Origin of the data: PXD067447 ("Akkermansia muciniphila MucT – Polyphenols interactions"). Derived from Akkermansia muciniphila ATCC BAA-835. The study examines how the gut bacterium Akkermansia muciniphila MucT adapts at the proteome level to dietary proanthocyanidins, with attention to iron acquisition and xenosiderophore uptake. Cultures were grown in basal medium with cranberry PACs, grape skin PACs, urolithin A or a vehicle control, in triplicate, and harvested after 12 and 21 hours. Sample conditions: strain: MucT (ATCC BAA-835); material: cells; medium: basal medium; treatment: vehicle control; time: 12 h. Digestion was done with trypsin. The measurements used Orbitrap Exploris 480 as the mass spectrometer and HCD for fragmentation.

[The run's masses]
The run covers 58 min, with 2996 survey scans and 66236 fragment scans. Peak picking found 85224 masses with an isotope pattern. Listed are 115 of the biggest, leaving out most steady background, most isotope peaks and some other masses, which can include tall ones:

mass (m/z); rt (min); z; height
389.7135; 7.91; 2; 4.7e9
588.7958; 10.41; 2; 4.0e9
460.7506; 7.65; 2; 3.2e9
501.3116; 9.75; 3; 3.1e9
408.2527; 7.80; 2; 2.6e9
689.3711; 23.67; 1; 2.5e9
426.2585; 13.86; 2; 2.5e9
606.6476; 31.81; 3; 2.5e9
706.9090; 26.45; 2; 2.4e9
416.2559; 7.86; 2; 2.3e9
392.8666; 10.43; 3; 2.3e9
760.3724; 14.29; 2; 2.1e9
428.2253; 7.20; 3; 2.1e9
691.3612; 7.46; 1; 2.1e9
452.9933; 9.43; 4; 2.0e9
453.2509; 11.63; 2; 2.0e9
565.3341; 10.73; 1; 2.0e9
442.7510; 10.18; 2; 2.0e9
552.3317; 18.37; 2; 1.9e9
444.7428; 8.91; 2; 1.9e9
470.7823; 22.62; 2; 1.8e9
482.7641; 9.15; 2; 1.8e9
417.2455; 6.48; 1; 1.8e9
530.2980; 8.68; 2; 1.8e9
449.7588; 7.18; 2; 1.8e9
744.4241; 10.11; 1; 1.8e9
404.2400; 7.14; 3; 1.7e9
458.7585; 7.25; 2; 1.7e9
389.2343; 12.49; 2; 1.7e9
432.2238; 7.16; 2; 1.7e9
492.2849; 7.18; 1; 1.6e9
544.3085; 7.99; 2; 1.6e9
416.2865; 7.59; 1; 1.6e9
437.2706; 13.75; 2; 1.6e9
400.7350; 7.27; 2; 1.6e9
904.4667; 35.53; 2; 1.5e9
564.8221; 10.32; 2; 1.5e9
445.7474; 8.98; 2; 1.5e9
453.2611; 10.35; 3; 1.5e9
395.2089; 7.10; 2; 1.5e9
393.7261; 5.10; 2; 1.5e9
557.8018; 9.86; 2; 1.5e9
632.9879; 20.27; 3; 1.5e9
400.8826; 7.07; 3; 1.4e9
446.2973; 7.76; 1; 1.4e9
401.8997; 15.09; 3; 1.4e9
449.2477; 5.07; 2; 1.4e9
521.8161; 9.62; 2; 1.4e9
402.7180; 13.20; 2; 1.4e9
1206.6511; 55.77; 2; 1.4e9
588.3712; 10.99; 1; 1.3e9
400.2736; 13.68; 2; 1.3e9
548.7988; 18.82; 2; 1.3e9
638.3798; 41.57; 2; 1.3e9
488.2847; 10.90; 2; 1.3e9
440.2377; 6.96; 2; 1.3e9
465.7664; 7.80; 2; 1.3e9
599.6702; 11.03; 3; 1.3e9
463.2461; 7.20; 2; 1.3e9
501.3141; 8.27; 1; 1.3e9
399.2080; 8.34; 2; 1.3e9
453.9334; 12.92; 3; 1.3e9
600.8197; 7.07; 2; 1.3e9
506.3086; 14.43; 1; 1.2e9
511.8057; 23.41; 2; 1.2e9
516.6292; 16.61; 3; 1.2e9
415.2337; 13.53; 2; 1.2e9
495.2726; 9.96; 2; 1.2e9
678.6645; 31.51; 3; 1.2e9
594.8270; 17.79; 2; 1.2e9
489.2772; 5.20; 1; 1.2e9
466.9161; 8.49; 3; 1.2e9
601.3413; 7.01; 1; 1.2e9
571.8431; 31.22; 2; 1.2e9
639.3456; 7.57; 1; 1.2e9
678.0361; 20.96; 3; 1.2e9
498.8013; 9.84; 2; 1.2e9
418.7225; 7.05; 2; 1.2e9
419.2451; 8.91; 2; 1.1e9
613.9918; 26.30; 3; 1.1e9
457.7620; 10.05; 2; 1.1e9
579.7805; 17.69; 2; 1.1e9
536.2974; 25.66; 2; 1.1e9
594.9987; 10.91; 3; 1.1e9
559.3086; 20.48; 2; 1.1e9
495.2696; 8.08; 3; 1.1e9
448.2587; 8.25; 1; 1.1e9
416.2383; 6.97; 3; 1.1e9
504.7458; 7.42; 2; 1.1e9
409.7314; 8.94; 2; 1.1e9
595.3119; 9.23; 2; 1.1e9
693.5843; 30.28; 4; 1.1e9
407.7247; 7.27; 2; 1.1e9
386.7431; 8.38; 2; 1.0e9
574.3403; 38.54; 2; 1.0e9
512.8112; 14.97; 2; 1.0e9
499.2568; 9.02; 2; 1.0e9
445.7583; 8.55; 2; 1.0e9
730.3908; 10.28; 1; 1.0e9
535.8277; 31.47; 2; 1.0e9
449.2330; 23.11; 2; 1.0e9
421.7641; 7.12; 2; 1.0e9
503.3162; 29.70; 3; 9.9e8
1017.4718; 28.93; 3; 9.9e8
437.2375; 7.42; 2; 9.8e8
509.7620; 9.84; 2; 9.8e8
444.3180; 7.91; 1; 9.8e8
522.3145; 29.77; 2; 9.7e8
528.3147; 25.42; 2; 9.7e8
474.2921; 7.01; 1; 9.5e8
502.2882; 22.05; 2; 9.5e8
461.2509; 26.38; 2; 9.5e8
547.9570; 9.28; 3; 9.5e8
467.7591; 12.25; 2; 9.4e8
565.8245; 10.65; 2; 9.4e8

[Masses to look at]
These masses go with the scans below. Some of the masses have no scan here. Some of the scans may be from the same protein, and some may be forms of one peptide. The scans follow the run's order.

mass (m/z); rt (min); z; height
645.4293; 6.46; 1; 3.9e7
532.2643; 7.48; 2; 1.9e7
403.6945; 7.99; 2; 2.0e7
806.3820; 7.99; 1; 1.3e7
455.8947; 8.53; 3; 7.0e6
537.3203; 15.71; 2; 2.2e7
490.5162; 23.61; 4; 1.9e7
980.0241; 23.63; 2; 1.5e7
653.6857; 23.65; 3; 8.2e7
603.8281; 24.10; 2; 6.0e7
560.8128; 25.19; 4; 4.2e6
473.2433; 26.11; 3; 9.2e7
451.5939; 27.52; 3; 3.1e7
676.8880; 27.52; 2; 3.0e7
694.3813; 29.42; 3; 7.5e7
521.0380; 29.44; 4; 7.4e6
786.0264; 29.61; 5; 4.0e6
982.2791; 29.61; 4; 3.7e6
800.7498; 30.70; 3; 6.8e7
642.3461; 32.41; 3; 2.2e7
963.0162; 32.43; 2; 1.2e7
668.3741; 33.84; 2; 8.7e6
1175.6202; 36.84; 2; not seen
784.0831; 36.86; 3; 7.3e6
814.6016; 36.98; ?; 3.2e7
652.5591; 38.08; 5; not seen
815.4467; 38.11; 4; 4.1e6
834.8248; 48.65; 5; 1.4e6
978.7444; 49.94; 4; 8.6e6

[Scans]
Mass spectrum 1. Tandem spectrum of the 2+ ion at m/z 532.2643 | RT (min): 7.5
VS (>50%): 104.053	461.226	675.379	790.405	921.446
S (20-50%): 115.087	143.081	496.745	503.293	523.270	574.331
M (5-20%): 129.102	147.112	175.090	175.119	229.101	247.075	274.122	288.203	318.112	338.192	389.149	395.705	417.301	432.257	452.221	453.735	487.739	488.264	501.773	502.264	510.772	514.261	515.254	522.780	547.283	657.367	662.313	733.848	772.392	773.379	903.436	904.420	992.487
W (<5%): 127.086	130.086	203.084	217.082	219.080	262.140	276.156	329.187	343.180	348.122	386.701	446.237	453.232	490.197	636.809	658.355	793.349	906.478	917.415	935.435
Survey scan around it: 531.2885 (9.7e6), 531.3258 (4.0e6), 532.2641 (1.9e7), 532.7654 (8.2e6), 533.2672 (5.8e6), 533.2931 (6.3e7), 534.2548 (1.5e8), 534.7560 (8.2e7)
Peptide call: AAMDTAAREK
Conf.: very strong
Other contenders: nothing close
Source protein: mannose-1-phosphate guanylyltransferase (Amuc_1192, B2URD2)
Peaks accounted for: 104.053 is immonium M, 115.087 is a2, 129.102 is y1-H2O, 130.086 is y1-NH3, 143.081 is b2, 147.112 is y1, 175.090 is int. AM-CO, 203.084 is int. AM, 217.082 is int. DT, 219.080 is int. MD-CO, 247.075 is int. MD, 274.122 is b3, 276.156 is y2, 318.112 is int. AMD, 329.187 is y6-H2O 2+, 338.192 is y6 2+, 348.122 is int. MDT, 386.701 is y7-H2O 2+, 389.149 is b4, 395.705 is y7 2+, 432.257 is y3, 452.221 is y8-H2O 2+, 461.226 is y8 2+, 487.739 is y9-H2O 2+, 490.197 is b5, 496.745 is y9 2+, 503.293 is y4, 574.331 is y5, 657.367 is y6-H2O, 658.355 is y6-NH3, 675.379 is y6, 772.392 is y7-H2O, 773.379 is y7-NH3, 790.405 is y7, 903.436 is y8-H2O, 904.420 is y8-NH3, 917.415 is b9, 921.446 is y8, 992.487 is y9

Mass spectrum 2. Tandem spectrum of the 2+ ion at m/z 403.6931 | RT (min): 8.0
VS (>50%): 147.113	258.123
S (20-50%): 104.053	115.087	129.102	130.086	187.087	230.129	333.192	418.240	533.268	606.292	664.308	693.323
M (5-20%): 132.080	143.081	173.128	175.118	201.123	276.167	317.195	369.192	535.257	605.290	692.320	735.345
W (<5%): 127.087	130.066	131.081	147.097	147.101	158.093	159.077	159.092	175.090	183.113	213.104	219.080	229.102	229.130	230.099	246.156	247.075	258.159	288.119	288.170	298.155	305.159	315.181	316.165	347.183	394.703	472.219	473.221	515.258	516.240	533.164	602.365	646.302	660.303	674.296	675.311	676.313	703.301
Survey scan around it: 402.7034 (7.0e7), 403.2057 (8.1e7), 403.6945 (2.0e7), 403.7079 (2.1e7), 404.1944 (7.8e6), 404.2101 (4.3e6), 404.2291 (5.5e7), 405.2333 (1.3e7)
Relative to scan 1, the neutral mass is about 257.14 Da lighter. The peaks in common include scan 1's b2. Shifted by that mass: that scan's y3 to 175.118 (y1 here), y4 to 246.156 (y2 here), y5 to 317.195 (y3 here), y6 to 418.240 (y4 here), y7 to 533.268 (y5 here).
Peptide call: AAMDTAAR
Conf.: strong
Other contenders: nothing close
Source protein: mannose-1-phosphate guanylyltransferase (Amuc_1192, B2URD2)
Peaks accounted for: 104.053 is immonium M, 115.087 is a2, 143.081 is b2, 158.093 is y1-NH3, 175.118 is y1, 229.130 is y2-NH3, 246.156 is y2, 288.119 is int. DTA, 317.195 is y3, 418.240 is y4, 515.258 is y5-H2O, 516.240 is y5-NH3, 533.268 is y5, 646.302 is y6-H2O, 664.308 is y6, 735.345 is y7

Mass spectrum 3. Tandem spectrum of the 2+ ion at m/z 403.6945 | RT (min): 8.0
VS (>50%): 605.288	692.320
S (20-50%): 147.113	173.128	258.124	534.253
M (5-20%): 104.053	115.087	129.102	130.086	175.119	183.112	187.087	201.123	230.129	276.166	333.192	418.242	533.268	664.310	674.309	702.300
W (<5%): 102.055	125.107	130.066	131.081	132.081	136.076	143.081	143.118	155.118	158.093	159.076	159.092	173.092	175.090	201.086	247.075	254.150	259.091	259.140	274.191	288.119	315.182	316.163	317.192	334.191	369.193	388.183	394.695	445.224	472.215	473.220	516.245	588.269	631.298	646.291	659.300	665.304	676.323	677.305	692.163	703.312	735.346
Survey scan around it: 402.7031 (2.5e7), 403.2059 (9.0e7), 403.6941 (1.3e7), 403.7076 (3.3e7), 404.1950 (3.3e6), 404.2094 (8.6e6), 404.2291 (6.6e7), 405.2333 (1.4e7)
The same precursor as scan 2 and at about the same time. Recurring here: that scan's b2, y1, y3, y4, y5, y6 and y7.
Peptide call: AAMDTAAR
Conf.: strong
Other contenders: nothing close
Source protein: mannose-1-phosphate guanylyltransferase (Amuc_1192, B2URD2)
Peaks accounted for: 104.053 is immonium M, 115.087 is a2, 143.081 is b2, 158.093 is y1-NH3, 175.119 is y1, 317.192 is y3, 418.242 is y4, 516.245 is y5-NH3, 533.268 is y5, 646.291 is y6-H2O, 664.310 is y6, 735.346 is y7

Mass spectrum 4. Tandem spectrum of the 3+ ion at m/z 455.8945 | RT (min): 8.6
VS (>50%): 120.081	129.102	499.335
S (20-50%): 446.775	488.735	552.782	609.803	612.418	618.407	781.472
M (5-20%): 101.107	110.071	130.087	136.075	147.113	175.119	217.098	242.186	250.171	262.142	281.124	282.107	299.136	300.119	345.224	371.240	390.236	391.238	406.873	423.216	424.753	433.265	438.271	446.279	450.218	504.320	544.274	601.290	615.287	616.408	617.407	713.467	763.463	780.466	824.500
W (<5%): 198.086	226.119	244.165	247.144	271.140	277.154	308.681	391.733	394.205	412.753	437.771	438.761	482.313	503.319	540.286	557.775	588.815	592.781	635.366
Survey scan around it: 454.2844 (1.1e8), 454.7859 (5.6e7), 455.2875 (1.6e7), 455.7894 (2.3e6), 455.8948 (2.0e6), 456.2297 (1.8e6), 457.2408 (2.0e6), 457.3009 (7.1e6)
Peptide call: FNKMNDRDVAR
Conf.: very strong
Other contenders: nothing close
Source protein: Peptidoglycan-binding LysM (Amuc_0657, B2UPV9)
Peaks accounted for: 101.107 is immonium K, 120.081 is immonium F, 175.119 is y1, 308.681 is y5 2+, 345.224 is y3, 406.873 is y10 3+, 423.216 is y7 2+, 450.218 is p-NH3 3+, 488.735 is y8 2+, 544.274 is y9-NH3 2+, 552.782 is y9 2+, 601.290 is y10-NH3 2+, 609.803 is y10 2+

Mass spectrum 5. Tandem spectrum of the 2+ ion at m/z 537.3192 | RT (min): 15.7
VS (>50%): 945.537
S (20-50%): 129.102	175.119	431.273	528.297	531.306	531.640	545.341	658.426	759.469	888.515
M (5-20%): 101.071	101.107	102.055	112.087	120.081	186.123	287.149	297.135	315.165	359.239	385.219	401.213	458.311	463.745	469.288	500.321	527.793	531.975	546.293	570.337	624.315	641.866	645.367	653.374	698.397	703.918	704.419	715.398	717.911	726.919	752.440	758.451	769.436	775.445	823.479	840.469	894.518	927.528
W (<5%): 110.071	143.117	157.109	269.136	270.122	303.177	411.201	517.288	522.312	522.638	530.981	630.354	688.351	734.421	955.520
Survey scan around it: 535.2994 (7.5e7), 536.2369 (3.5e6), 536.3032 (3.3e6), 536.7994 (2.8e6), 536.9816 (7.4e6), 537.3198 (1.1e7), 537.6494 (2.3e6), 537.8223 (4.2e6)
Peptide call: KGETLSVIAR
Conf.: very strong
Other contenders: nothing close
Source protein: Peptidoglycan-binding LysM (Amuc_0657, B2UPV9)
Peaks accounted for: 101.107 is a1, 102.055 is immonium E, 112.087 is immonium R-NH3, 157.109 is y1-H2O, 175.119 is y1, 186.123 is b2, 315.165 is b3, 359.239 is y3, 458.311 is y4, 545.341 is y5, 658.426 is y6, 715.398 is b7, 759.469 is y7, 888.515 is y8, 927.528 is y9-H2O, 945.537 is y9
Probably co-isolated: RGLAATQAAVLRPER, charge 3, m/z 536.98; its peaks: 401.213 is y3, 469.288 is b5, 570.337 is b6, 698.397 is b7, 769.436 is b8, 840.469 is b9

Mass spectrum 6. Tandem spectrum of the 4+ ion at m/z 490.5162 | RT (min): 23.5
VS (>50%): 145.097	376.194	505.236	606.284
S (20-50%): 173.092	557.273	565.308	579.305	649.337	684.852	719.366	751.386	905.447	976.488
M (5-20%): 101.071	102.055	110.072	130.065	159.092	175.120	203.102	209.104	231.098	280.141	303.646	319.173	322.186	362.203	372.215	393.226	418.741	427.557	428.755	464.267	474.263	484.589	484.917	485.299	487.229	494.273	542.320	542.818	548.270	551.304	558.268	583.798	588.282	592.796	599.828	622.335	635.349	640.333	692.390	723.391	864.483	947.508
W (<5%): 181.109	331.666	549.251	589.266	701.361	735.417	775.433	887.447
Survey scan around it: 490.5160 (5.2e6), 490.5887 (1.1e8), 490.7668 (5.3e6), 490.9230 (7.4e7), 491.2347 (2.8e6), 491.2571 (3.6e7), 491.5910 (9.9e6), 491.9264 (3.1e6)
Peptide call: QAHDIPVDNIISEPVRR
Conf.: strong
Other contenders: nothing close
Source protein: mannose-1-phosphate guanylyltransferase (Amuc_1192, B2URD2)
Peaks accounted for: 101.071 is a1, 102.055 is immonium E, 110.072 is immonium H, 175.120 is y1, 331.666 is b6 2+, 372.215 is y6 2+, 428.755 is y7 2+, 485.299 is y8 2+, 487.229 is b9-NH3 2+, 542.320 is y9 2+, 542.818 is y9 2+ isotope, 599.828 is y10 2+
Probably co-isolated: TAIAHAWLTEGSGR, charge 3, m/z 490.59; its peaks: 173.092 is b2, 319.173 is y3, 376.194 is y4, 494.273 is b5, 505.236 is y5, 565.308 is b6, 606.284 is y6, 905.447 is y8, 976.488 is y9

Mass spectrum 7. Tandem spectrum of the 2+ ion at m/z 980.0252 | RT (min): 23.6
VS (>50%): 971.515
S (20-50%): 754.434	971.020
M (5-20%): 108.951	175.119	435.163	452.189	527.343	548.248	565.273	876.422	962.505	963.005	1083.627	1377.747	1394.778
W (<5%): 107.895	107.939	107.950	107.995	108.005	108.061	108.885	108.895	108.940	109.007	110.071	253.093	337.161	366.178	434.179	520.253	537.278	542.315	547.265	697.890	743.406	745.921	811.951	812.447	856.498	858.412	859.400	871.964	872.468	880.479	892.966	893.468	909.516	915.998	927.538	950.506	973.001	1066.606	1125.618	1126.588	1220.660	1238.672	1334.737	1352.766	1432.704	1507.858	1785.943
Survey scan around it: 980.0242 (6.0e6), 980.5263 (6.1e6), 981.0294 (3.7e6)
Peptide call: QAHDIPVDNIISEPVRR
Conf.: very strong
Other contenders: nothing close
Source protein: mannose-1-phosphate guanylyltransferase (Amuc_1192, B2URD2)
Peaks accounted for: 110.071 is immonium H, 175.119 is y1, 253.093 is int. HD, 337.161 is b3, 366.178 is int. HDI, 434.179 is b4-H2O, 435.163 is b4-NH3, 452.189 is b4, 527.343 is y4, 537.278 is a5, 542.315 is y9 2+, 547.265 is b5-H2O, 548.248 is b5-NH3, 565.273 is b5, 697.890 is y12 2+, 745.921 is y13-NH3 2+, 754.434 is y13 2+, 811.951 is y14 2+, 812.447 is y14 2+ isotope, 856.498 is y7, 858.412 is b8-H2O, 859.400 is b8-NH3, 871.964 is y15-NH3 2+, 872.468 is y15-NH3 2+ isotope, 876.422 is b8, 880.479 is y15 2+, 892.966 is b16 2+, 893.468 is b16 2+ isotope, 915.998 is y16 2+, 971.020 is p-H2O 2+, 971.515 is p-NH3 2+, 1066.606 is y9-NH3, 1083.627 is y9, 1377.747 is y12-NH3, 1394.778 is y12, 1432.704 is b13, 1507.858 is y13

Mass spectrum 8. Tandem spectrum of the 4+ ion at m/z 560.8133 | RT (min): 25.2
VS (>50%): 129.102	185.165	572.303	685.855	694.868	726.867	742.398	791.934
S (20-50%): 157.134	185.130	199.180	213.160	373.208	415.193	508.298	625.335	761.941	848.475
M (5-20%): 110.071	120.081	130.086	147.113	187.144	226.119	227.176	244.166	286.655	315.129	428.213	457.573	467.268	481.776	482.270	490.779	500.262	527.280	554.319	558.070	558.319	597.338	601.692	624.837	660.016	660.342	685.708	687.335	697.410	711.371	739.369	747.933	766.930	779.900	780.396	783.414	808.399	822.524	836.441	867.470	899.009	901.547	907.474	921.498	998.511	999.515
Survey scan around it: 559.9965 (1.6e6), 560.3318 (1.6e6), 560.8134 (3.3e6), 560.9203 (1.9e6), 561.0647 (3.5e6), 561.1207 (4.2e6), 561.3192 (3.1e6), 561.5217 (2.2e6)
Peptide call: LVSGSTLVIPARPGDKFEPEK
Conf.: strong
Other contenders: nothing close
Source protein: Peptidoglycan-binding LysM (Amuc_0657, B2UPV9)
Peaks accounted for: 120.081 is immonium F, 129.102 is y1-H2O, 130.086 is y1-NH3, 147.113 is y1, 185.165 is a2, 213.160 is b2, 373.208 is y3, 457.573 is y12 3+, 527.280 is b6-H2O, 685.855 is y12 2+, 742.398 is y13 2+, 783.414 is y14-NH3 2+, 791.934 is y14 2+, 848.475 is y15 2+
Probably co-isolated: REEPINKLAAVTRPLLPSKDPAQEK, charge 5, m/z 560.92; its peaks: 415.193 is b3, 572.303 is y5, 687.335 is y6, 739.369 is b6, 867.470 is b7, 999.515 is y9

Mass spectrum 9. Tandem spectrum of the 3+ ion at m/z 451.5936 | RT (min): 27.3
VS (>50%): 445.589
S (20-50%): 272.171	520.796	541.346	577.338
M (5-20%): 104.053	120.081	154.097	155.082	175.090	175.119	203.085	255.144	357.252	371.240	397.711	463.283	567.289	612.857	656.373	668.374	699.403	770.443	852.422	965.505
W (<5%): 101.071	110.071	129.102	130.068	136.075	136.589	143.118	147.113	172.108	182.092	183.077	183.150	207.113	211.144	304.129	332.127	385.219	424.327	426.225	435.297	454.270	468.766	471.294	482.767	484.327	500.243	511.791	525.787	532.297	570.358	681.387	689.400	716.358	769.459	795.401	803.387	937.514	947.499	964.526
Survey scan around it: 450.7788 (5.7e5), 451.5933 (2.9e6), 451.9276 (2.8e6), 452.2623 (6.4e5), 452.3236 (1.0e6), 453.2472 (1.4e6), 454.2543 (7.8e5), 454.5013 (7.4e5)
Peptide call: QAIDRLDGLVPR
Conf.: very strong
Other contenders: nothing close
Source protein: mannose-1-phosphate guanylyltransferase (Amuc_1192, B2URD2)
Peaks accounted for: 101.071 is a1, 136.589 is y2 2+, 172.108 is a2, 175.119 is y1, 182.092 is b2-H2O, 183.077 is b2-NH3, 255.144 is y2-NH3, 272.171 is y2, 371.240 is y3, 385.219 is int. IDR, 397.711 is b7-H2O 2+, 426.225 is b8-H2O 2+, 445.589 is p-H2O 3+, 463.283 is y8 2+, 482.767 is b9-H2O 2+, 484.327 is y4, 500.243 is int. DRLD, 511.791 is y9-H2O 2+, 520.796 is y9 2+, 532.297 is b10-H2O 2+, 541.346 is y5, 567.289 is b5-NH3, 577.338 is y10 2+, 612.857 is y11 2+, 656.373 is y6, 769.459 is y7, 795.401 is b7-NH3, 852.422 is b8-NH3, 964.526 is b9-H2O, 965.505 is b9-NH3

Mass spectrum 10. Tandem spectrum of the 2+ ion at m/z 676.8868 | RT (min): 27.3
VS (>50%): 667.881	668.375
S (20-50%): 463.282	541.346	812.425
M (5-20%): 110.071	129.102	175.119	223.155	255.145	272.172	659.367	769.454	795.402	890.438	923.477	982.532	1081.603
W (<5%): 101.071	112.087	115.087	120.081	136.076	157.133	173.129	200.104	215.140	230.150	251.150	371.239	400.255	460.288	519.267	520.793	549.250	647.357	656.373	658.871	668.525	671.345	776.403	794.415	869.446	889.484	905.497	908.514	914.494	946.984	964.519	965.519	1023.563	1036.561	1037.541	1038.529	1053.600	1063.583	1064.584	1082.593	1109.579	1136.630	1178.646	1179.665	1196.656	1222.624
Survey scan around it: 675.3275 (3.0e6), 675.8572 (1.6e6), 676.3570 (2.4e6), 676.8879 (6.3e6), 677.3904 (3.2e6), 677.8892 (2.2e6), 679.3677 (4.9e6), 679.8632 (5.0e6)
The same neutral mass as scan 9, at another charge and at about the same time. The peaks in common include scan 9's y1, y2, y3, y5, y6, y7, y8 2+ and y9 2+.
Peptide call: QAIDRLDGLVPR
Conf.: very strong
Other contenders: nothing close
Source protein: mannose-1-phosphate guanylyltransferase (Amuc_1192, B2URD2)
Peaks accounted for: 101.071 is a1, 112.087 is immonium R-NH3, 175.119 is y1, 200.104 is b2, 255.145 is y2-NH3, 272.172 is y2, 371.239 is y3, 463.282 is y8 2+, 520.793 is y9 2+, 541.346 is y5, 656.373 is y6, 667.881 is p-H2O 2+, 668.375 is p-NH3 2+, 769.454 is y7, 794.415 is b7-H2O, 795.402 is b7-NH3, 812.425 is b7, 869.446 is b8, 964.519 is b9-H2O, 982.532 is b9, 1023.563 is y9-NH3, 1053.600 is a10, 1063.583 is b10-H2O, 1081.603 is b10, 1178.646 is b11
Probably co-isolated: HIGEGKDAGEFLEKWTRG, charge 3, m/z 677.34; its peaks: 251.150 is b2, 519.267 is y4, 776.403 is y6, 889.484 is y7, 1036.561 is y8, 1222.624 is y10

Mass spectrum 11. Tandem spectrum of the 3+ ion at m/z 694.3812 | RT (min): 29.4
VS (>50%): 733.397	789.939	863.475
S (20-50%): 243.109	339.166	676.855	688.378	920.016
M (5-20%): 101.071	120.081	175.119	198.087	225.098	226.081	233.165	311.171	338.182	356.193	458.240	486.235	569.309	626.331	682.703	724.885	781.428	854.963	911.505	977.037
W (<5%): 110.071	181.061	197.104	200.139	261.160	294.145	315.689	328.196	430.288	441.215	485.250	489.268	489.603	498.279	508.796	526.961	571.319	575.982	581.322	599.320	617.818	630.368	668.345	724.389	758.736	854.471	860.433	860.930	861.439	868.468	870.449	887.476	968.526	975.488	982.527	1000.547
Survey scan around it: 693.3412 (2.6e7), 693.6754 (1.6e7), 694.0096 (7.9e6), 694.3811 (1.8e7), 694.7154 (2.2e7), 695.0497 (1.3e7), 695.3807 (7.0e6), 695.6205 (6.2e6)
Peptide call: QNIFILTNHLQEAEVRR
Conf.: very strong
Other contenders: nothing close
Source protein: mannose-1-phosphate guanylyltransferase (Amuc_1192, B2URD2)
Peaks accounted for: 101.071 is a1, 110.071 is immonium H, 120.081 is immonium F, 175.119 is y1, 225.098 is b2-H2O, 226.081 is b2-NH3, 233.165 is int. IF-CO, 243.109 is b2, 261.160 is int. IF, 315.689 is y5 2+, 328.196 is a3, 338.182 is b3-H2O, 339.166 is b3-NH3, 356.193 is b3, 430.288 is y3, 485.250 is b4-H2O, 486.235 is b4-NH3, 569.309 is y9 2+, 575.982 is y14 3+, 599.320 is b5-NH3, 617.818 is y10-NH3 2+, 626.331 is y10 2+, 630.368 is y5, 668.345 is y11-NH3 2+, 676.855 is y11 2+, 688.378 is p-H2O 3+, 724.389 is y12-H2O 2+, 724.885 is y12-NH3 2+, 733.397 is y12 2+, 781.428 is y13-NH3 2+, 789.939 is y13 2+, 854.471 is y14-H2O 2+, 854.963 is y14-NH3 2+, 863.475 is y14 2+, 870.449 is y7-NH3, 887.476 is y7, 911.505 is y15-NH3 2+, 920.016 is y15 2+, 968.526 is y16-NH3 2+, 977.037 is y16 2+, 1000.547 is y8

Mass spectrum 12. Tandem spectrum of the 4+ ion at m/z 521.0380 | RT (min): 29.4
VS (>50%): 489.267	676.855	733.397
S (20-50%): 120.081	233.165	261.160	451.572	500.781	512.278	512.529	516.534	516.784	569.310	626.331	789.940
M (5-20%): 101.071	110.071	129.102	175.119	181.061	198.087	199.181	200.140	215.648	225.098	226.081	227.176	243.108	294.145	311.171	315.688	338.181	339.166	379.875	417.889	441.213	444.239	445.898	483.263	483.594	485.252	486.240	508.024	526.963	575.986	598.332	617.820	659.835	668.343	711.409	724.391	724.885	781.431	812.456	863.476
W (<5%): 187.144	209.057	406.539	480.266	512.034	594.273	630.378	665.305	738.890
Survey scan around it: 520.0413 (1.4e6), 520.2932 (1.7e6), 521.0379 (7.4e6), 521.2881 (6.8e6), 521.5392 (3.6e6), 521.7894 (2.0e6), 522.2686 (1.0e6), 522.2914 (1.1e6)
Same neutral mass as scan 11, at another charge and at about the same time. The peaks in common include scan 11's y5 2+, y9 2+, y10 2+, y11 2+, y12 2+, y13 2+, y14 2+ and y14 3+.
Peptide call: QNIFILTNHLQEAEVRR
Conf.: very strong
Other contenders: nothing close
Source protein: mannose-1-phosphate guanylyltransferase (Amuc_1192, B2URD2)
Peaks accounted for: 101.071 is a1, 110.071 is immonium H, 120.081 is immonium F, 175.119 is y1, 199.181 is int. IL-CO, 215.648 is y3 2+, 225.098 is b2-H2O, 226.081 is b2-NH3, 227.176 is int. IL, 233.165 is int. IF-CO, 243.108 is b2, 261.160 is int. IF, 315.688 is y5 2+, 338.181 is b3-H2O, 339.166 is b3-NH3, 379.875 is y9 3+, 417.889 is y10 3+, 444.239 is y7 2+, 451.572 is y11 3+, 485.252 is b4-H2O, 486.240 is b4-NH3, 489.267 is y12 3+, 500.781 is y8 2+, 516.534 is p-H2O 4+, 516.784 is p-NH3 4+, 526.963 is y13 3+, 569.310 is y9 2+, 575.986 is y14 3+, 598.332 is b5-H2O, 617.820 is y10-NH3 2+, 626.331 is y10 2+, 668.343 is y11-NH3 2+, 676.855 is y11 2+, 724.391 is y12-H2O 2+, 724.885 is y12-NH3 2+, 733.397 is y12 2+, 781.431 is y13-NH3 2+, 789.940 is y13 2+, 863.476 is y14 2+

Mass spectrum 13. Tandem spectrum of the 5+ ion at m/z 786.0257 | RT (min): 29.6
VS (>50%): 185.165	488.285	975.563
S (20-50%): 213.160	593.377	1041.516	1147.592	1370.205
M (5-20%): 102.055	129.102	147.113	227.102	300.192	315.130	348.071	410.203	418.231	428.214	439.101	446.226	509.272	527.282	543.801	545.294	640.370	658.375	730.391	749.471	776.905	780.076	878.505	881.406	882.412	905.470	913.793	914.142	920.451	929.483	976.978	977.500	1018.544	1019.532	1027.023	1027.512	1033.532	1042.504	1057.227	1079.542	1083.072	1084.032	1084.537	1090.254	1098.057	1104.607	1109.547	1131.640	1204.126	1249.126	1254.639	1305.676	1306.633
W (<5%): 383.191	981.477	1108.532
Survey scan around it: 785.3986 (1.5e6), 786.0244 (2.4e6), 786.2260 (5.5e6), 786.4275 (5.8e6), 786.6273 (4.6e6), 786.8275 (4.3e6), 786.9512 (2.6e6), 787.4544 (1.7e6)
Relative to scan 8, this peptide measures about 1685.87 Da heavier. Shared peaks include that scan's b2 and y1. Shifted by that mass, divided by the ion's charge: scan 8's y12 3+ to 1019.532 (y28 3+ here).
Peptide call: LVSGSTLVIPARPGDKFEPEKSAAEELEPEGVPHIVK
Conf.: strong
Other contenders: nothing close
Source protein: Peptidoglycan-binding LysM (Amuc_0657, B2UPV9)
Peaks accounted for: 102.055 is immonium E, 129.102 is y1-H2O, 147.113 is y1, 185.165 is a2, 213.160 is b2, 227.102 is int. EP, 300.192 is b3, 383.191 is int. PEGV, 488.285 is y9 2+, 527.282 is b6-H2O, 543.801 is y10-H2O 2+, 545.294 is b6, 593.377 is y5, 640.370 is b7-H2O, 658.375 is b7, 749.471 is y7, 878.505 is y8, 975.563 is y9, 1019.532 is y28 3+, 1057.227 is y29 3+, 1090.254 is y30 3+, 1104.607 is y10

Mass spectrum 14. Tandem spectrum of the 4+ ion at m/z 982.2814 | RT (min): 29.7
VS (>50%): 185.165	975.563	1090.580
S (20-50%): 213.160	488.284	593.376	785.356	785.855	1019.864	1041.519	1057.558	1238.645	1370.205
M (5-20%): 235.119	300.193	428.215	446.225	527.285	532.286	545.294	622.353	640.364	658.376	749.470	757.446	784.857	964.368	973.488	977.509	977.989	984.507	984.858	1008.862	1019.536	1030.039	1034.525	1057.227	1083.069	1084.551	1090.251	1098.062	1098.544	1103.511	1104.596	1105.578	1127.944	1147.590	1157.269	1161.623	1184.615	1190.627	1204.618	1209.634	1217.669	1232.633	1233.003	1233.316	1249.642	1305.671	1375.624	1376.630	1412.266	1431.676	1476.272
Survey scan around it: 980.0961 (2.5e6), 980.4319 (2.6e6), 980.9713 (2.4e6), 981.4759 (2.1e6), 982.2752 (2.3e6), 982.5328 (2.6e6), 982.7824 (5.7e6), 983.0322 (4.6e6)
The same neutral mass as scan 13, in a different charge state and at about the same time. Recurring here: that scan's y5, y7, y9, y9 2+, y10, y28 3+, y29 3+ and y30 3+.
Peptide call: LVSGSTLVIPARPGDKFEPEKSAAEELEPEGVPHIVK
Conf.: strong
Other contenders: nothing close
Source protein: Peptidoglycan-binding LysM (Amuc_0657, B2UPV9)
Peaks accounted for: 185.165 is a2, 213.160 is b2, 235.119 is int. PH, 300.193 is b3, 488.284 is y9 2+, 527.285 is b6-H2O, 545.294 is b6, 593.376 is y5, 640.364 is b7-H2O, 658.376 is b7, 749.470 is y7, 757.446 is b8, 975.563 is y9, 984.507 is b28 3+, 1019.536 is y28 3+, 1019.864 is y28 3+ isotope, 1030.039 is y19 2+, 1057.227 is y29 3+, 1057.558 is y29 3+ isotope, 1090.251 is y30 3+, 1090.580 is y30 3+ isotope, 1104.596 is y10, 1127.944 is y31 3+, 1161.623 is y32 3+, 1190.627 is b23 2+, 1209.634 is y34 3+, 1217.669 is y11, 1238.645 is y35 3+, 1476.272 is b28 2+

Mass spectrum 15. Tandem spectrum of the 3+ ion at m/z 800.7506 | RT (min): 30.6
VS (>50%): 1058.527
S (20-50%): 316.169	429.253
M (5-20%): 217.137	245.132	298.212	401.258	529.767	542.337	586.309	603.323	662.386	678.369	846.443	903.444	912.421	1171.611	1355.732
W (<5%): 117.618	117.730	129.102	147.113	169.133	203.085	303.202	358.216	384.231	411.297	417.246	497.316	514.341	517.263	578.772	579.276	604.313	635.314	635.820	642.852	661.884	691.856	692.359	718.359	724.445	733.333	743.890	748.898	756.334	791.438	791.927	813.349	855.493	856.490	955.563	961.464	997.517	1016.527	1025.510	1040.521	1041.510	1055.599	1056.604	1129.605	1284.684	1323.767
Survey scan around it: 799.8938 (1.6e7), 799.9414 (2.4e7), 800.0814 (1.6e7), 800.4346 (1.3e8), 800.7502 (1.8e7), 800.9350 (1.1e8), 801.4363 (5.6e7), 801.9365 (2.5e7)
Peptide call: no peptide assigned
Some peaks fit a peptide that may have been co-isolated: IMALIPDKDWNGVK, charge 2, m/z 800.44; its peaks: 147.113 is y1, 245.132 is b2, 303.202 is y3, 316.169 is b3, 417.246 is y4, 429.253 is b4, 542.337 is b5, 603.323 is y5, 846.443 is y7, 1058.527 is y9, 1171.611 is y10, 1355.732 is y12

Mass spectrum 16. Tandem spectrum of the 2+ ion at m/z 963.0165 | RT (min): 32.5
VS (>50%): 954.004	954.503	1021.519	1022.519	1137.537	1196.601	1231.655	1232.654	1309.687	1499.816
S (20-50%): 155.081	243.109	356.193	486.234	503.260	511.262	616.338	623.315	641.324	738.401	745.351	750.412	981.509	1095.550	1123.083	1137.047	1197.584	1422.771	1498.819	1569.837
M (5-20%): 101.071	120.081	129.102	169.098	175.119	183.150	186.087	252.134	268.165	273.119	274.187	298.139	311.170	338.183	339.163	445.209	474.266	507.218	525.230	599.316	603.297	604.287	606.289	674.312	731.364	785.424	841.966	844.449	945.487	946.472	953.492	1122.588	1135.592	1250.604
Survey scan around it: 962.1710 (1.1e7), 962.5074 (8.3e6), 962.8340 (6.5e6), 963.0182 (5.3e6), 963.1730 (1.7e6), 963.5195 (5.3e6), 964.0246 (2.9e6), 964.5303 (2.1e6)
Against scan 11, this peptide measures about 156.10 Da lighter. Shared peaks include scan 11's b2, b3 and y1. Shifted by that mass, divided by the ion's charge: that scan's y3 to 274.187 (y2 here), y5 to 474.266 (y4 here), y7 to 731.364 (y6 here), y8 to 844.449 (y7 here), y14 2+ to 785.424 (y13 2+ here).
Peptide call: QNIFILTNHLQEAEVR
Conf.: very strong
Other contenders: nothing close
Source protein: mannose-1-phosphate guanylyltransferase (Amuc_1192, B2URD2)
Peaks accounted for: 101.071 is a1, 120.081 is immonium F, 175.119 is y1, 243.109 is b2, 274.187 is y2, 338.183 is b3-H2O, 339.163 is b3-NH3, 356.193 is b3, 474.266 is y4, 486.234 is b4-NH3, 503.260 is b4, 599.316 is b5-NH3, 731.364 is y6, 785.424 is y13 2+, 841.966 is y14 2+, 844.449 is y7, 954.004 is p-H2O 2+, 954.503 is p-NH3 2+, 981.509 is y8, 1095.550 is y9, 1196.601 is y10, 1309.687 is y11, 1422.771 is y12, 1569.837 is y13

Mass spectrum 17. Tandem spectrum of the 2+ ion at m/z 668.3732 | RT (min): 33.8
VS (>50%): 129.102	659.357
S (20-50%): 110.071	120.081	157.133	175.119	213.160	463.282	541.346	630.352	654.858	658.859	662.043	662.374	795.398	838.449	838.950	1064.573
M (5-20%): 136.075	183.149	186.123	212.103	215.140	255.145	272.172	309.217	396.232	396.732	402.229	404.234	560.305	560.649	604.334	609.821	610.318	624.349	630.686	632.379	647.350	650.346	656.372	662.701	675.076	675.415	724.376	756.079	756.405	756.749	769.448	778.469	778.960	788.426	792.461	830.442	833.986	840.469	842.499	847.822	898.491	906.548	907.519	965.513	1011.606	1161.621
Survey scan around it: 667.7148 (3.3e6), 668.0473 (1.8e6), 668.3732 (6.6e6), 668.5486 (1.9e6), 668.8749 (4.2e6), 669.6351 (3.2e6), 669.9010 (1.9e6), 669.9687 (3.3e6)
Compared with scan 9, the neutral mass is about 17.03 Da lighter. Shared peaks include scan 9's y1, y2, y5, y6 and y8 2+.
Peptide call: (pyro)-QAIDRLDGLVPR
Conf.: very strong
Other contenders: nothing close
Source protein: mannose-1-phosphate guanylyltransferase (Amuc_1192, B2URD2)
Peaks accounted for: 175.119 is y1, 255.145 is y2-NH3, 272.172 is y2, 463.282 is y8 2+, 541.346 is y5, 656.372 is y6, 795.398 is b7, 965.513 is b9, 1064.573 is b10, 1161.621 is b11

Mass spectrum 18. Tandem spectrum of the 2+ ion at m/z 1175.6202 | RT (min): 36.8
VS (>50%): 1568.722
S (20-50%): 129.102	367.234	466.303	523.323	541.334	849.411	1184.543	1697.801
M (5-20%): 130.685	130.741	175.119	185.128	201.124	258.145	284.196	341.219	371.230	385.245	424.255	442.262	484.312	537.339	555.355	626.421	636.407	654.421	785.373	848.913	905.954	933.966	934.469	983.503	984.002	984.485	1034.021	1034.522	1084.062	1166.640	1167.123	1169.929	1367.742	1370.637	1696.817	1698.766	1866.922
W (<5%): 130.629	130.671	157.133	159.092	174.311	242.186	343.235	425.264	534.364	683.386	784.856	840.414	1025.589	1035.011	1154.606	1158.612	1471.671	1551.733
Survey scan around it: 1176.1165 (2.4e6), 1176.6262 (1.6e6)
Peptide call: ALVTVGIKPTWPCPSYGYIER
Conf.: very strong
Other contenders: nothing close
Source protein: mannose-1-phosphate guanylyltransferase (Amuc_1192, B2URD2)
Peaks accounted for: 157.133 is a2, 159.092 is immonium W, 175.119 is y1, 185.128 is b2, 201.124 is int. VT, 242.186 is int. IK, 258.145 is int. TVG, 284.196 is b3, 367.234 is b4-H2O, 371.230 is int. TVGI, 385.245 is b4, 466.303 is b5-H2O, 484.312 is b5, 523.323 is b6-H2O, 541.334 is b6, 626.421 is a7, 636.407 is b7-H2O, 654.421 is b7, 784.856 is y13 2+, 848.913 is y14 2+, 849.411 is y14 2+ isotope, 933.966 is y16 2+, 934.469 is y16 2+ isotope, 983.503 is y17 2+, 984.002 is y17 2+ isotope, 984.485 is y8, 1034.021 is y18 2+, 1184.543 is y10, 1370.637 is y11, 1471.671 is y12, 1568.722 is y13, 1696.817 is y14, 1866.922 is y16

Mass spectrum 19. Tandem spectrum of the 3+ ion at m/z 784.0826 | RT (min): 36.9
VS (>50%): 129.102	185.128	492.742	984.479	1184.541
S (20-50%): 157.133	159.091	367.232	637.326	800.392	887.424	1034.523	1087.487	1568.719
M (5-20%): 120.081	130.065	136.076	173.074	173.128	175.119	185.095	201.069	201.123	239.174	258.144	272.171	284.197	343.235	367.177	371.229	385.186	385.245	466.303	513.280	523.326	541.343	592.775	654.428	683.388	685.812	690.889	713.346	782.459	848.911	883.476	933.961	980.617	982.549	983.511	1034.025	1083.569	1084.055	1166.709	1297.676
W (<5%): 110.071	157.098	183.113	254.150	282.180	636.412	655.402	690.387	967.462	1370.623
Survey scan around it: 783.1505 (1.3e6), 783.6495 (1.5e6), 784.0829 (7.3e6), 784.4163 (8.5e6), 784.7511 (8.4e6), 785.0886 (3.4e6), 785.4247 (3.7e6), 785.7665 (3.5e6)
The same neutral mass as scan 18, in a different charge state and at about the same time. The peaks in common include scan 18's y8, y10, y11, y13, y14 2+, y16 2+, y17 2+ and y18 2+.
Peptide call: ALVTVGIKPTWPCPSYGYIER
Conf.: very strong
Other contenders: nothing close
Source protein: mannose-1-phosphate guanylyltransferase (Amuc_1192, B2URD2)
Peaks accounted for: 129.102 is int. VG-CO, 136.076 is immonium Y, 157.098 is int. VG, 157.133 is a2, 159.091 is immonium W, 173.074 is int. PC-CO, 173.128 is int. VT-CO, 175.119 is y1, 183.113 is int. VT-H2O, 185.128 is b2, 201.069 is int. PC, 201.123 is int. VT, 258.144 is int. TVG, 284.197 is b3, 367.177 is int. PTW-H2O, 367.232 is b4-H2O, 371.229 is int. TVGI, 385.186 is int. PTW, 385.245 is b4, 466.303 is b5-H2O, 492.742 is y8 2+, 513.280 is int. KPTW, 523.326 is b6-H2O, 541.343 is b6, 592.775 is y10 2+, 636.412 is b7-H2O, 637.326 is y5, 654.428 is b7, 685.812 is y11 2+, 800.392 is y6, 848.911 is y14 2+, 887.424 is y7, 933.961 is y16 2+, 967.462 is y8-NH3, 980.617 is b10, 983.511 is y17 2+, 984.479 is y8, 1034.025 is y18 2+, 1034.523 is y18 2+ isotope, 1083.569 is y19 2+, 1087.487 is y9, 1166.709 is b11, 1184.541 is y10, 1370.623 is y11, 1568.719 is y13

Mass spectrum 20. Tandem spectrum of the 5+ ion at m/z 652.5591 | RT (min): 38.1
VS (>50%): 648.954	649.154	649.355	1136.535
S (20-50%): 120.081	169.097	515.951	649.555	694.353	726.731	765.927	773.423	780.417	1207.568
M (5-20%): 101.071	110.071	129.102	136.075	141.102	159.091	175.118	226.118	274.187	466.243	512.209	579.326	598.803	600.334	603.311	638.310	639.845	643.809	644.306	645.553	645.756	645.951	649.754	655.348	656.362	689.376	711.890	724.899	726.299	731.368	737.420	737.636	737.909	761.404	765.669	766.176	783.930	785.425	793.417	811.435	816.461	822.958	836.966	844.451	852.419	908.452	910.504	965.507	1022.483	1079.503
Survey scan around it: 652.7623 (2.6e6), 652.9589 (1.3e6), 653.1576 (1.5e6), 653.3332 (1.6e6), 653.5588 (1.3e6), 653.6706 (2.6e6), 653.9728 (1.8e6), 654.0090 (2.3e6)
Relative to scan 16, the neutral mass is about 1333.74 Da heavier. Recurring here: scan 16's y1, y2, y6, y7 and y13 2+.
Peptide call: QAIDRLDGLVPRQNIFILTNHLQEAEVR
Conf.: strong
Other contenders: nothing close
Source protein: mannose-1-phosphate guanylyltransferase (Amuc_1192, B2URD2)
Peaks accounted for: 101.071 is a1, 110.071 is immonium H, 120.081 is immonium F, 175.118 is y1, 274.187 is y2, 466.243 is int. LTNH, 598.803 is y10 2+, 603.311 is y5, 648.954 is p-H2O 5+, 649.154 is p-NH3 5+, 649.355 is p-NH3 5+ isotope, 649.555 is p-NH3 5+ 2nd isotope, 649.754 is p-NH3 5+ 3rd isotope, 655.348 is y11 2+, 711.890 is y12 2+, 726.731 is y18 3+, 731.368 is y6, 780.417 is b14-NH3 2+, 785.425 is y13 2+, 816.461 is y21 3+, 836.966 is b15-NH3 2+, 844.451 is y7, 852.419 is b8-NH3, 910.504 is b16-NH3 2+, 965.507 is b9-NH3

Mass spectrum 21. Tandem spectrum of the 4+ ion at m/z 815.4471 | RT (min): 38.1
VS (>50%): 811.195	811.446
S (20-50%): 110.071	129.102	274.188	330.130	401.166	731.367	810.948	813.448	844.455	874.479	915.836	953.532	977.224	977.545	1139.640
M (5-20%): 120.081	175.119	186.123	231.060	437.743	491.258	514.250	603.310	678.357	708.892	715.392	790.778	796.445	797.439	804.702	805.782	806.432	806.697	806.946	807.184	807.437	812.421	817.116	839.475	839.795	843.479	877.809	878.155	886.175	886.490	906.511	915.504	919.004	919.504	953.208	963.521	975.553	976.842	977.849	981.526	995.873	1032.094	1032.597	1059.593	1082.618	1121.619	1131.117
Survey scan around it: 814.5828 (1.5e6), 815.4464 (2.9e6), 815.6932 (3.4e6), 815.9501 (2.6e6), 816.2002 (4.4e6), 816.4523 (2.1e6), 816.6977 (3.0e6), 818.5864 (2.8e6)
Same neutral mass as scan 20, at another charge and at about the same time. Shared peaks include that scan's y1, y2, y5, y6 and y7.
Peptide call: QAIDRLDGLVPRQNIFILTNHLQEAEVR
Conf.: strong
Other contenders: nothing close
Source protein: mannose-1-phosphate guanylyltransferase (Amuc_1192, B2URD2)
Peaks accounted for: 110.071 is immonium H, 120.081 is immonium F, 175.119 is y1, 274.188 is y2, 330.130 is int. EAE, 491.258 is y8 2+, 603.310 is y5, 731.367 is y6, 797.439 is y20 3+, 805.782 is b21 3+, 810.948 is p-H2O 4+, 811.195 is p-NH3 4+, 811.446 is p-NH3 4+ isotope, 812.421 is b7, 843.479 is b22 3+, 844.455 is y7, 886.175 is b23 3+, 919.004 is b16 2+, 919.504 is b16 2+ isotope, 975.553 is b17 2+, 981.526 is y8, 995.873 is b26 3+, 1032.094 is b18 2+, 1032.597 is b18 2+ isotope, 1082.618 is b19 2+, 1131.117 is b20-NH3 2+, 1139.640 is b20 2+

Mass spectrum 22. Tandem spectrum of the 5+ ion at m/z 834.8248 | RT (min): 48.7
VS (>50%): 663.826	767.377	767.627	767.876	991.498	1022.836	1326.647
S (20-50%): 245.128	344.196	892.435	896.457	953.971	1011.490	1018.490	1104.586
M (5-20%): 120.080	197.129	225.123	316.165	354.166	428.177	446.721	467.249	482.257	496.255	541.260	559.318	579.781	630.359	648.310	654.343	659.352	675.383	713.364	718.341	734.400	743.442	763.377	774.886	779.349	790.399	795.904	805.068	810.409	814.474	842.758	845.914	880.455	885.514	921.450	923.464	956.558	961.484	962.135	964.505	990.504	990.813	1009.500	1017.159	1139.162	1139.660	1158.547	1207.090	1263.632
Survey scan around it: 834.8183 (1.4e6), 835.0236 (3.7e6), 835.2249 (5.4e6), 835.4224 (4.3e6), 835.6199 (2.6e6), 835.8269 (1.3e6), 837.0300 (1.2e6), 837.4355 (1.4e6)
Compared with scan 1, the neutral mass is about 3106.57 Da heavier. Recurring here: scan 1's y6, y7 and y8.
Peptide call: AADPHGVMLVIPSDQLIQDQDSFRTLMKAAMDTAAREK
Conf.: strong
Other contenders: nothing close
Source protein: mannose-1-phosphate guanylyltransferase (Amuc_1192, B2URD2)
Peaks accounted for: 120.080 is immonium F, 428.177 is int. PSDQ, 446.721 is b9 2+, 496.255 is b10 2+, 541.260 is int. PSDQL, 648.310 is b7, 654.343 is int. PSDQLI, 675.383 is y6, 779.349 is b8, 790.399 is y7, 805.068 is y21 3+, 842.758 is y22 3+, 880.455 is y23 3+, 892.435 is b9, 921.450 is y8, 961.484 is y25 3+, 990.504 is y26 3+, 991.498 is b10, 1022.836 is y27 3+, 1104.586 is b11, 1207.090 is y21 2+, 1263.632 is y22 2+

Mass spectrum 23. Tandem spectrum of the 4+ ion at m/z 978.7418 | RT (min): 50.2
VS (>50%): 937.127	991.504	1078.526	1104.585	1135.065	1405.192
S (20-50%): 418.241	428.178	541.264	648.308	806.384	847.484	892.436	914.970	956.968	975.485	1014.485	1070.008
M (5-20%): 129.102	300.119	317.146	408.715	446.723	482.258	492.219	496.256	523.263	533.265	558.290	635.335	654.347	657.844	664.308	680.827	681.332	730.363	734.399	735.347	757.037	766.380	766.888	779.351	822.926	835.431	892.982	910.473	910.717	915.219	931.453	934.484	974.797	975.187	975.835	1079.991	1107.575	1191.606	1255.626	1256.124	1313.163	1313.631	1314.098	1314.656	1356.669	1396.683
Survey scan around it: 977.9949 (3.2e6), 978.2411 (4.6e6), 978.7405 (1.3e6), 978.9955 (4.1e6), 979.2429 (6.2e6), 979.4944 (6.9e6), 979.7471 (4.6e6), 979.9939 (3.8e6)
Peptide call: unknown

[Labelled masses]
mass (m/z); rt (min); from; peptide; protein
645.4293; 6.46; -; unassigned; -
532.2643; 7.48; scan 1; AAMDTAAREK; mannose-1-phosphate guanylyltransferase (B2URD2)
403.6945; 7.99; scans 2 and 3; AAMDTAAR; mannose-1-phosphate guanylyltransferase (B2URD2)
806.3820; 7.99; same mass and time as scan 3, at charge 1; AAMDTAAR; mannose-1-phosphate guanylyltransferase (B2URD2)
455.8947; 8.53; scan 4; FNKMNDRDVAR; Peptidoglycan-binding LysM (B2UPV9)
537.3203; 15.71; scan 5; KGETLSVIAR; Peptidoglycan-binding LysM (B2UPV9)
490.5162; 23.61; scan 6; QAHDIPVDNIISEPVRR; mannose-1-phosphate guanylyltransferase (B2URD2)
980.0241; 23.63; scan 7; QAHDIPVDNIISEPVRR; mannose-1-phosphate guanylyltransferase (B2URD2)
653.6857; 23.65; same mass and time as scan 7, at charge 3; QAHDIPVDNIISEPVRR; mannose-1-phosphate guanylyltransferase (B2URD2)
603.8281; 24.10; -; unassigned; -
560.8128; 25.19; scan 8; LVSGSTLVIPARPGDKFEPEK; Peptidoglycan-binding LysM (B2UPV9)
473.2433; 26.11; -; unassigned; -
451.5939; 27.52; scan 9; QAIDRLDGLVPR; mannose-1-phosphate guanylyltransferase (B2URD2)
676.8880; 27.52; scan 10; QAIDRLDGLVPR; mannose-1-phosphate guanylyltransferase (B2URD2)
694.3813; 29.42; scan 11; QNIFILTNHLQEAEVRR; mannose-1-phosphate guanylyltransferase (B2URD2)
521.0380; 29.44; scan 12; QNIFILTNHLQEAEVRR; mannose-1-phosphate guanylyltransferase (B2URD2)
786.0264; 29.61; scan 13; LVSGSTLVIPARPGDKFEPEKSAAEELEPEGVPHIVK; Peptidoglycan-binding LysM (B2UPV9)
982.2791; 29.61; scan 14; LVSGSTLVIPARPGDKFEPEKSAAEELEPEGVPHIVK; Peptidoglycan-binding LysM (B2UPV9)
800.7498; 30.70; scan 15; unassigned; -
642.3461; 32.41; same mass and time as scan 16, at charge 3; QNIFILTNHLQEAEVR; mannose-1-phosphate guanylyltransferase (B2URD2)
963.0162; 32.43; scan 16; QNIFILTNHLQEAEVR; mannose-1-phosphate guanylyltransferase (B2URD2)
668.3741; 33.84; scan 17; (pyro)-QAIDRLDGLVPR; mannose-1-phosphate guanylyltransferase (B2URD2)
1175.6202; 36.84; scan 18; ALVTVGIKPTWPCPSYGYIER; mannose-1-phosphate guanylyltransferase (B2URD2)
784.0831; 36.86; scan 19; ALVTVGIKPTWPCPSYGYIER; mannose-1-phosphate guanylyltransferase (B2URD2)
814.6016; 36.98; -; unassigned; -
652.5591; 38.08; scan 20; QAIDRLDGLVPRQNIFILTNHLQEAEVR; mannose-1-phosphate guanylyltransferase (B2URD2)
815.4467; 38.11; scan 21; QAIDRLDGLVPRQNIFILTNHLQEAEVR; mannose-1-phosphate guanylyltransferase (B2URD2)
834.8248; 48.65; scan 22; AADPHGVMLVIPSDQLIQDQDSFRTLMKAAMDTAAREK; mannose-1-phosphate guanylyltransferase (B2URD2)
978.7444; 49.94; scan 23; unassigned; -

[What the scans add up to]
- Scans 1, 2, 3, 6, 7, 9, 10, 11, 12, 16, 17, 18, 19, 20, 21 and 22: 9 peptides of mannose-1-phosphate guanylyltransferase (Amuc_1192, B2URD2). These scans cover residues 40-85 and 100-158 of its 352 residues.
- Scans 4, 5, 8, 13 and 14: 4 peptides of Peptidoglycan-binding LysM (Amuc_0657, B2UPV9). These scans cover residues 186-232 and 244-254 of its 266 residues.